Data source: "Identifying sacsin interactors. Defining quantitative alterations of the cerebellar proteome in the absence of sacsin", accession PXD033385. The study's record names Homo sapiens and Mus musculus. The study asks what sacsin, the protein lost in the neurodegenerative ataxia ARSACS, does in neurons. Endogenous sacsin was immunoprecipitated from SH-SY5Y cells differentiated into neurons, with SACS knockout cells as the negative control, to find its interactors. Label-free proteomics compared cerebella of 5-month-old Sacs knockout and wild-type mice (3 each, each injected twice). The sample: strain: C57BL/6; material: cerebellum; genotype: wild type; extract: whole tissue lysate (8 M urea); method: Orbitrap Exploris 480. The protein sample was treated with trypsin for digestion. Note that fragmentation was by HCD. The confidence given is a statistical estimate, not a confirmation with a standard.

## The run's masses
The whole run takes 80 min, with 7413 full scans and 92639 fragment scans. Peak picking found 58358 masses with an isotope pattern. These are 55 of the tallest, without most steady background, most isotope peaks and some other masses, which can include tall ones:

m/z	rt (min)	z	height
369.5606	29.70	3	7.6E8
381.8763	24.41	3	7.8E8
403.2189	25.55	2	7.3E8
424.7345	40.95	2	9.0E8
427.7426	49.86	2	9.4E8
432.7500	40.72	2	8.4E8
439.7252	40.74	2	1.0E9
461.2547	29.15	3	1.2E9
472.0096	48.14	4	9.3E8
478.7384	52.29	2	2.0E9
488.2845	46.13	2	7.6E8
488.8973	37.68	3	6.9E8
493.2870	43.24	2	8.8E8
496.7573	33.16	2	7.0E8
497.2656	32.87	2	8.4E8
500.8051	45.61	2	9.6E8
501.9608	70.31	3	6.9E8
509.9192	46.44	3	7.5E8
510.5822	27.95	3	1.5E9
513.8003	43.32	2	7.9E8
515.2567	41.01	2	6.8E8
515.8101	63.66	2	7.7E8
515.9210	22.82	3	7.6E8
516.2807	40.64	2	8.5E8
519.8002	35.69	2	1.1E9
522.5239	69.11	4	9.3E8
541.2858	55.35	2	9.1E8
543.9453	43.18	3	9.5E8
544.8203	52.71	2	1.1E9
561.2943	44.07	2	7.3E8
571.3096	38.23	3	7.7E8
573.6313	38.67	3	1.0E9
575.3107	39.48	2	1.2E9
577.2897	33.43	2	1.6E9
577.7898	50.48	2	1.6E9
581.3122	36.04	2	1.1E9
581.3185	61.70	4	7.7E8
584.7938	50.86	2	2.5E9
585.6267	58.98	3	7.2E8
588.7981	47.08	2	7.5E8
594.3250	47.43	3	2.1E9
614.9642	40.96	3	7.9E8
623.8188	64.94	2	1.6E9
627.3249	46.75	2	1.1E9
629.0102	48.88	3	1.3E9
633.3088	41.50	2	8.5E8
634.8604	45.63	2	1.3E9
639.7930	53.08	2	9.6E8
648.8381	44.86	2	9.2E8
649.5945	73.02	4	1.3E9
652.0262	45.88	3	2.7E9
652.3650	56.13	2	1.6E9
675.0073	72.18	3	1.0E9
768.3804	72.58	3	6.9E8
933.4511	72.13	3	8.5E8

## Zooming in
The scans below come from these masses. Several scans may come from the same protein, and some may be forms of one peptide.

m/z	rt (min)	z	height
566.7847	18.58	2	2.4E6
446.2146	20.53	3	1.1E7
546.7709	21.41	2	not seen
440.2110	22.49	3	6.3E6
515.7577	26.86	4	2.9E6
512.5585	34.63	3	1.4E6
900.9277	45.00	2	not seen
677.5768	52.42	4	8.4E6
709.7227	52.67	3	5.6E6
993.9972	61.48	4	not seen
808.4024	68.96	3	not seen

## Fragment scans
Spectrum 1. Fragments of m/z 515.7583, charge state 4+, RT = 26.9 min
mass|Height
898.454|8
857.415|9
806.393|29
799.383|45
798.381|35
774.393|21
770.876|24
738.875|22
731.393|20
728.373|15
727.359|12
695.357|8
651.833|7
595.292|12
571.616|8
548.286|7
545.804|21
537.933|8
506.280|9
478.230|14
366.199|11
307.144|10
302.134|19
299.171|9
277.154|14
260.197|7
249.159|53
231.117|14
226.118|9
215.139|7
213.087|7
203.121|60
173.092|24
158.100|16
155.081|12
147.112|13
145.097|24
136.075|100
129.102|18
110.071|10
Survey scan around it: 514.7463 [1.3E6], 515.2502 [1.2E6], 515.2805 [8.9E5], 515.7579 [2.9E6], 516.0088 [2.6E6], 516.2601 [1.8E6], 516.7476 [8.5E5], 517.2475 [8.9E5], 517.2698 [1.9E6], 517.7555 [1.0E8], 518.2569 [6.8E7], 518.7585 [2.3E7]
Possible sequences:
  YLATASTM[Oxidation]DHARHGFLPR (confidence 90%)
Source protein: Isoform 4 of Myelin basic protein (Mbp, P04370-4) (or a close relative)
Explained peaks: imm(H) (110.071); imm(Y) (136.075); a2 (249.159); b2 (277.154); y14+++ (537.933); y9++ (545.804); y15+++ (571.616); y16+++ (595.292); y12-CH4SO++ (695.357); y12++ (727.359); y13-CH4SO++ (738.875); y13++ (770.876); y14-CH4SO++ (774.393); y14++ (806.393)

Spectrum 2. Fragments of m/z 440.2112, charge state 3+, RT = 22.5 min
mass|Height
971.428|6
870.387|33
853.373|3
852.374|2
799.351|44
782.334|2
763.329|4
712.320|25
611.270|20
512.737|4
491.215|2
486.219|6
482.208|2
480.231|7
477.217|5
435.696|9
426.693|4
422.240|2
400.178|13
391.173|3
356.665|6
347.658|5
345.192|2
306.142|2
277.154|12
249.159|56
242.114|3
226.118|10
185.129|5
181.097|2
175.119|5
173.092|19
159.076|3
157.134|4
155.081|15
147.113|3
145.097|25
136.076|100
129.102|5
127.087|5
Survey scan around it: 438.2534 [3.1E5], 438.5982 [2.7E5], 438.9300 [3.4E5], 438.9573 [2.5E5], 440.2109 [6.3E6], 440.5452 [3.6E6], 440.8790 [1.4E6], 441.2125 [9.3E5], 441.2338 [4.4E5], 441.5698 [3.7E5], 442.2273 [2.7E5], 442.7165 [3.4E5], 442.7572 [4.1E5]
Relative to scan 1, this peptide measures about 741.39 Da lighter. The peaks in common include that scan's b2. Moved by the same mass, divided by the ion's charge: that scan's y12++ to 356.665 (y6++ here), y13++ to 400.178 (y7++ here), y14++ to 435.696 (y8++ here).
Possible sequences:
  YLATASTMD[Dehydrated]HAR (confidence 85%)
Source protein: Isoform 4 of Myelin basic protein (Mbp, P04370-4) (or a close relative)
Explained peaks: imm(Y) (136.076); int. AT-CO (145.097); int. AT-H2O (155.081); int. LA-CO (157.134); int. AS (159.076); int. AT (173.092); y1 (175.119); int. LA (185.129); a2 (249.159); b2 (277.154); y5++ (306.142); y6-H2O++ (347.658); y6++ (356.665); y7-H2O++ (391.173); y7++ (400.178); y8-H2O++ (426.693); y8++ (435.696); y9-H2O++ (477.217); y4 (480.231); y9++ (486.219); y10-H2O++ (512.737); y5 (611.270); y6 (712.320); y7 (799.351); y8-H2O (852.374); y8 (870.387); y9 (971.428)

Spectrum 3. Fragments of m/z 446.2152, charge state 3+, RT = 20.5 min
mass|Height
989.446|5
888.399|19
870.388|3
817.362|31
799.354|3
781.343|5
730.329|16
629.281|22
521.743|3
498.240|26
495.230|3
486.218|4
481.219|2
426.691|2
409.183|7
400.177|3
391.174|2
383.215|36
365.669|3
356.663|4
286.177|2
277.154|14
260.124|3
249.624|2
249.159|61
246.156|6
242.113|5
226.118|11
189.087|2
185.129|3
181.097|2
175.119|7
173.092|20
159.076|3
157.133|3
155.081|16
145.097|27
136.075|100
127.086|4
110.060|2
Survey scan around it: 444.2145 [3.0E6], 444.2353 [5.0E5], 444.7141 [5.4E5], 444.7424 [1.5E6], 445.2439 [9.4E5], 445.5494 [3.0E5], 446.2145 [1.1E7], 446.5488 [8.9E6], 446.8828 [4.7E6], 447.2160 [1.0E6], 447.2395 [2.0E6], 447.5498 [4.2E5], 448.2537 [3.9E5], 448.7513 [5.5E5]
Relative to scan 2, this peptide measures about 18.01 Da heavier. The peaks in common include that scan's b2 and y1. Shifted by that mass, divided by the ion's charge: scan 2's y4 to 498.240, y5 to 629.281, y6 to 730.329, y6++ to 365.669, y7 to 817.362.
Possible sequences:
  YLATASTMDHAR (confidence 99%)
Source protein: Isoform 4 of Myelin basic protein (Mbp, P04370-4) (or a close relative)
Explained peaks: imm(Y) (136.075); int. AT-CO (145.097); int. AT-H2O (155.081); int. LA-CO (157.133); int. AS (159.076); int. AT (173.092); y1 (175.119); int. LA (185.129); int. ST (189.087); int. TAS-H2O (242.113); y2 (246.156); a2 (249.159); y4++ (249.624); int. TAS (260.124); b2 (277.154); int. LAT (286.177); y6-H2O++ (356.663); y6++ (365.669); y3 (383.215); y7-H2O++ (400.177); y7++ (409.183); y4-NH3 (481.219); y9-H2O++ (486.218); y9++ (495.230); y4 (498.240); y10-H2O++ (521.743); y5 (629.281); y6 (730.329); y7-H2O (799.354); y7 (817.362); y8-H2O (870.388); y8 (888.399); y9 (989.446)

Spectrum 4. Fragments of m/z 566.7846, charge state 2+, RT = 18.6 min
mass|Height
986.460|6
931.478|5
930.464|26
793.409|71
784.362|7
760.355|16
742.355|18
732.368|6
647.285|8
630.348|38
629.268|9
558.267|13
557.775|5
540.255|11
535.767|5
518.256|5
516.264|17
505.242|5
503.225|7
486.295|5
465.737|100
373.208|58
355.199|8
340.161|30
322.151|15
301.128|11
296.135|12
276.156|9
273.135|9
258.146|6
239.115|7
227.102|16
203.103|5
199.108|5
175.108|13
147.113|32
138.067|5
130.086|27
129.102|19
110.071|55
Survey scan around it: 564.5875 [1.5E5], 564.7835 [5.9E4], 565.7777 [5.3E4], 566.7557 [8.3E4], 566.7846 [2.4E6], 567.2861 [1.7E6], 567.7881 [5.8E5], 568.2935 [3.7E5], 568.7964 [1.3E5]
Possible sequences:
  TTHYGSLPQ[Deamidated]K (confidence 99%)
Source protein: Isoform 4 of Myelin basic protein (Mbp, P04370-4) (or a close relative)
Explained peaks: imm(H) (110.071); y1-H2O (129.102); y1-NH3 (130.086); y1 (147.113); a2 (175.108); int. PQ[Deamidated]-CO (199.108); b2 (203.103); int. PQ[Deamidated] (227.102); int. TH (239.115); y2-H2O (258.146); int. HY-CO (273.135); y2 (276.156); int. HY (301.128); b3-H2O (322.151); b3 (340.161); y3-H2O (355.199); y3 (373.208); y8++ (465.737); y4 (486.295); b4 (503.225); y9++ (516.264); precursor-H2O++ (557.775); precursor-NH3++ (558.267); b6-H2O (629.268); y6 (630.348); b6 (647.285); a7 (732.368); b7-H2O (742.355); b7 (760.355); y7 (793.409); y8 (930.464); b9 (986.460)

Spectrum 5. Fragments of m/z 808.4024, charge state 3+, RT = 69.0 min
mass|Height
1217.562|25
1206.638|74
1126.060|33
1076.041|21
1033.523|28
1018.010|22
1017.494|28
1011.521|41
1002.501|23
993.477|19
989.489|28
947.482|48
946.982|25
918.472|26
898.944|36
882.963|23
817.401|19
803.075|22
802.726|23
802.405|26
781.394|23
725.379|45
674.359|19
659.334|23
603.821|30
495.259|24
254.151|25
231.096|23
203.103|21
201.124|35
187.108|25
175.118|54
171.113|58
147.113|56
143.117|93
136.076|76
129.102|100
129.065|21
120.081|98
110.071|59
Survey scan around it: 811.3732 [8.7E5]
Possible sequences:
  KETAMINWDQPAEAIHNWIR (confidence 60%)
Source protein: Cytosolic 10-formyltetrahydrofolate dehydrogenase (Aldh1l1, Q8R0Y6), if the peptide is right
Explained peaks: imm(H) (110.071); y1 (175.118); y10++ (603.821); y11-NH3++ (659.334); b6 (674.359); y5 (725.379); precursor-H2O+++ (802.405); precursor-NH3+++ (802.726); y10 (1206.638); b10 (1217.562)

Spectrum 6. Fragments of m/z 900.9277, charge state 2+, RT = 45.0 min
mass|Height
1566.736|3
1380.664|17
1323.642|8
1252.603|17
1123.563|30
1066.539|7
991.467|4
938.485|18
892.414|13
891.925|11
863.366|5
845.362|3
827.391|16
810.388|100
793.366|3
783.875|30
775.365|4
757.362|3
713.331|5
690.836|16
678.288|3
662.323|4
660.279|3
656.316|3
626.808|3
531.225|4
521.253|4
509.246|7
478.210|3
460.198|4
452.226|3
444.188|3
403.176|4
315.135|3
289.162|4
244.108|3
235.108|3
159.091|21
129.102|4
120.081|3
Possible sequences:
  FSWGAEGQKPGFGYGGR (confidence 99%)
Source protein: Isoform 4 of Myelin basic protein (Mbp, P04370-4) (or a close relative)
Explained peaks: imm(F) (120.081); imm(W) (159.091); b2 (235.108); int. WG (244.108); y3 (289.162); b3-H2O (403.176); int. WGAE (444.188); y4 (452.226); b4-H2O (460.198); b4 (478.210); y5 (509.246); y12++ (626.808); y6 (656.316); b6-H2O (660.279); y13++ (662.323); b6 (678.288); y14++ (690.836); y7 (713.331); y15-NH3++ (775.365); y15++ (783.875); y8-NH3 (793.366); y8 (810.388); y16++ (827.391); b8-H2O (845.362); b8 (863.366); precursor-H2O++ (891.925); precursor-NH3++ (892.414); y9 (938.485); b9 (991.467); y10 (1066.539); y11 (1123.563); y12 (1252.603); y13 (1323.642); y14 (1380.664); y15 (1566.736)

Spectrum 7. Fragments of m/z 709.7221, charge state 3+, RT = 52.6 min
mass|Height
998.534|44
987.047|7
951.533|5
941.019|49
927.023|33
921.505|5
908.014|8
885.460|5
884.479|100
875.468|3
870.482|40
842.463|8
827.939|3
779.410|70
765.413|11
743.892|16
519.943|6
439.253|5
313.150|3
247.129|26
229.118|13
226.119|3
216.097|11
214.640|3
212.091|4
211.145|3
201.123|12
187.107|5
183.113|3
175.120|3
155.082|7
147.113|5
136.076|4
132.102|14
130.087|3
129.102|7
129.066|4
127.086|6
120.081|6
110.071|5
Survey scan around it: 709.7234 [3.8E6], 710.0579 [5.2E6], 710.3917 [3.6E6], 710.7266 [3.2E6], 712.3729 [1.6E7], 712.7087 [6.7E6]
Possible sequences:
  GPASPTRPAAPRPTEAPLLDL (confidence 90%)
Source protein: Isoform 6 of Dynamin-1 (Dnm1, P39053-6)
Explained peaks: a2 (127.086); y1 (132.102); b2 (155.082); int. PL (211.145); b3 (226.119); y2-H2O (229.118); y2 (247.129); b4 (313.150); int. PLLD (439.253); b15++ (743.892); b16++ (779.410); b17++ (827.939); b18-H2O++ (875.468); b18++ (884.479); y17++ (908.014); b19++ (941.019); y18++ (951.533); y19++ (987.047); b20++ (998.534)

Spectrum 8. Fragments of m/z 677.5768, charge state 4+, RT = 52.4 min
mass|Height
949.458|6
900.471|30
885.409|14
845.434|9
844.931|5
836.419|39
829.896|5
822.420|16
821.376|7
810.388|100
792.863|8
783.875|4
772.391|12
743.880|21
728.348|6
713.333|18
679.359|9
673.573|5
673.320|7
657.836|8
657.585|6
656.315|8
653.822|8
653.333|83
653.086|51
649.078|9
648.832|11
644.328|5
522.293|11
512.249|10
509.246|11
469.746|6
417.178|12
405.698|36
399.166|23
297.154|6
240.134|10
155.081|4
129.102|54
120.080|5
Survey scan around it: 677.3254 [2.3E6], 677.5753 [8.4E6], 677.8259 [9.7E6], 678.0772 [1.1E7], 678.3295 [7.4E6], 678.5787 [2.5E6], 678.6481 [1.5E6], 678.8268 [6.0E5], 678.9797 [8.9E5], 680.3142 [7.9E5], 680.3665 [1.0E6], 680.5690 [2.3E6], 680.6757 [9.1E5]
Possible sequences:
  GRGLS[Phospho]LSRFSWGAEGQKPGFGYGGR (confidence 40%)
  GRGLSLS[Phospho]RFSWGAEGQKPGFGYGGR (confidence 25%)
  GRGLSLSRFS[Phospho]WGAEGQKPGFGYGGR (confidence 20%)
Same sequence; the site is what is uncertain.
Source protein: Isoform 4 of Myelin basic protein (Mbp, P04370-4) (or a close relative)
Explained peaks (top candidate): imm(F) (120.080); int. PG (155.081); y8++ (405.698); y9++ (469.746); y5 (509.246); b10-H3PO4++ (522.293); precursor-H3PO4++++ (653.086); precursor-H3PO4++++ 13C (653.333); y6 (656.315); precursor-NH3++++ (673.320); precursor-NH3++++ 13C (673.573); b13-H3PO4++ (679.359); y7 (713.333); b13++ (728.348); b14-H3PO4++ (743.880); b15-H3PO4++ (772.391); y15++ (783.875); b14++ (792.863); y8 (810.388); b15++ (821.376); b16-H3PO4++ (836.419); b16++ (885.409); b17-H3PO4++ (900.471); b17++ (949.458)

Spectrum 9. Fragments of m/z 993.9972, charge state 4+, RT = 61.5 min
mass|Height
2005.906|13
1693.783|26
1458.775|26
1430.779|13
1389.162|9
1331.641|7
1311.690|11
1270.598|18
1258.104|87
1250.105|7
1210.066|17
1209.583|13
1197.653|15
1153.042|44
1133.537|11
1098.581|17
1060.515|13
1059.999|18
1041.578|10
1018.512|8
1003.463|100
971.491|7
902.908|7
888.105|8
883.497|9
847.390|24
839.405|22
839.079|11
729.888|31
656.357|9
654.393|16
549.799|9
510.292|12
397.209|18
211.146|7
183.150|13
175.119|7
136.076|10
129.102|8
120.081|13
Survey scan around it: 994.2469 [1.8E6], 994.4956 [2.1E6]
Possible sequences:
  VSRTPITQGTGVNFPIGEIPSQPYYHDMNSGVNLQR (confidence 90%)
Source protein: Nuclear factor 1 B-type (Nfib, P97863)
Explained peaks: imm(F) (120.081); imm(Y) (136.076); y1 (175.119); int. PI-CO (183.150); int. PI (211.146); int. PIGE (397.209); int. PIGEI (510.292); b11++ (549.799); b6 (654.393); b13++ (656.357); b14++ (729.888); y22+++ (839.079); y14++ (847.390); b8 (883.497); y23+++ (888.105); y15-NH3++ (902.908); y17++ (1003.463); y9 (1018.512); b10 (1041.578); y18++ (1059.999); b11 (1098.581); y10 (1133.537); y20++ (1153.042); b12 (1197.653); y21++ (1209.583); y22++ (1258.104); y11 (1270.598); b13 (1311.690); y23++ (1331.641); a14 (1430.779); b14 (1458.775); y14 (1693.783); y17 (2005.906)

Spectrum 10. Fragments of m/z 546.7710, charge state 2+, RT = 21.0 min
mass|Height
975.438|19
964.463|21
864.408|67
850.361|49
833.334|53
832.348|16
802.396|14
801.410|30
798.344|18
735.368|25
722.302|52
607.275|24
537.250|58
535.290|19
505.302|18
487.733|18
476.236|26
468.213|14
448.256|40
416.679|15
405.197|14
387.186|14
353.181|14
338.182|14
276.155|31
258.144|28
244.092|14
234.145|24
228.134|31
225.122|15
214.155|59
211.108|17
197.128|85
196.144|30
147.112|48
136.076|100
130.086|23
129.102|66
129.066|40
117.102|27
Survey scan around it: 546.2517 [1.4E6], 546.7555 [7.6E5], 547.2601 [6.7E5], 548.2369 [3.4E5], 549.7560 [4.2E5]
Possible sequences:
  GAYD[Dehydrated]AQGTLSK (confidence 70%)
  GAYDAQGT[Dehydrated]LSK (confidence 15%)
Same sequence; the site is what is uncertain.
Source protein: Isoform 4 of Myelin basic protein (Mbp, P04370-4) (or a close relative)
Explained peaks (top candidate): b2 (129.066); y1-H2O (129.102); y1-NH3 (130.086); imm(Y) (136.076); y1 (147.112); y2 (234.145); y5 (505.302); y8 (801.410)
Another precursor seems to contribute: VQEAESPGFK [z=2] - b2 (228.134); y4 (448.256); y5 (535.290); y7 (735.368); y8 (864.408)

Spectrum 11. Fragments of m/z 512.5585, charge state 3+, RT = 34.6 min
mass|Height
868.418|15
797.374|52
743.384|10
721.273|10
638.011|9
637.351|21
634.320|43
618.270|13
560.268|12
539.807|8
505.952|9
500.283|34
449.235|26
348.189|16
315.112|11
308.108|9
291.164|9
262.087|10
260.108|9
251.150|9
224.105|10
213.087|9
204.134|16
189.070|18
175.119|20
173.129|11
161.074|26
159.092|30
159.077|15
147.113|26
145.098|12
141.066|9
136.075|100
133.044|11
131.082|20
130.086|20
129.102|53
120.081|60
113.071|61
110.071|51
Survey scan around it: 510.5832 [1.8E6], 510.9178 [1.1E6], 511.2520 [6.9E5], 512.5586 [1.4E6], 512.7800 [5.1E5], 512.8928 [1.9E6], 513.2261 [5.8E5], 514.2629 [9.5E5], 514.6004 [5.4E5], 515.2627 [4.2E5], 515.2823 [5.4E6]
Possible sequences:
  GMATC[Carbamidomethyl]FAYGQTGSGK (confidence 99%)
Source protein: Kinesin-like protein KIF2A (Kif2a, P28740) (or a close relative)
Explained peaks: imm(F) (120.081); y1-H2O (129.102); y1-NH3 (130.086); int. TG-CO (131.082); imm(C(cam)) (133.044); imm(Y) (136.075); int. TG-H2O (141.066); y1 (147.113); int. TG (159.077); a2 (161.074); b2 (189.070); y2 (204.134); b3 (260.108); int. TC[Carbamidomethyl] (262.087); y3 (291.164); int. C[Carbamidomethyl]F (308.108); y4 (348.189); y5 (449.235); y6-NH3 (560.268); y7 (634.320); b7-H2O (721.273); y8 (797.374); y9 (868.418)

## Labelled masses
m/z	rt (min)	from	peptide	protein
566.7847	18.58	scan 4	TTHYGSLPQ[Deamidated]K	Mbp (or a close relative)
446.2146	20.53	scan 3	YLATASTMDHAR	Mbp (or a close relative)
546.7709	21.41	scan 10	GAYD[Dehydrated]AQGTLSK (site uncertain)	Mbp (or a close relative)
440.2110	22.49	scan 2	YLATASTMD[Dehydrated]HAR	Mbp (or a close relative)
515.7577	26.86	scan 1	YLATASTM[Oxidation]DHARHGFLPR	Mbp (or a close relative)
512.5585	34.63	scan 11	GMATC[Carbamidomethyl]FAYGQTGSGK	Kif2a (or a close relative)
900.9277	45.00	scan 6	FSWGAEGQKPGFGYGGR	Mbp (or a close relative)
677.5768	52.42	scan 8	GRGLS[Phospho]LSRFSWGAEGQKPGFGYGGR (site uncertain)	Mbp (or a close relative)
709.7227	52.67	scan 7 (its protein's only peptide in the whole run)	GPASPTRPAAPRPTEAPLLDL	Dnm1 (rests on one peptide)
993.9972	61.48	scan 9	VSRTPITQGTGVNFPIGEIPSQPYYHDMNSGVNLQR	Nfib
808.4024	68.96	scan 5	KETAMINWDQPAEAIHNWIR (uncertain)	Aldh1l1, if the peptide is right

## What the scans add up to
- Scans 1, 2, 3, 4, 6, 8 and 10: 6 peptides of Isoform 4 of Myelin basic protein (Mbp, P04370-4). These scans cover residues 13-30, 89-98, 130-154 and 167-177 of its 195 residues. Each could also come from a close relative.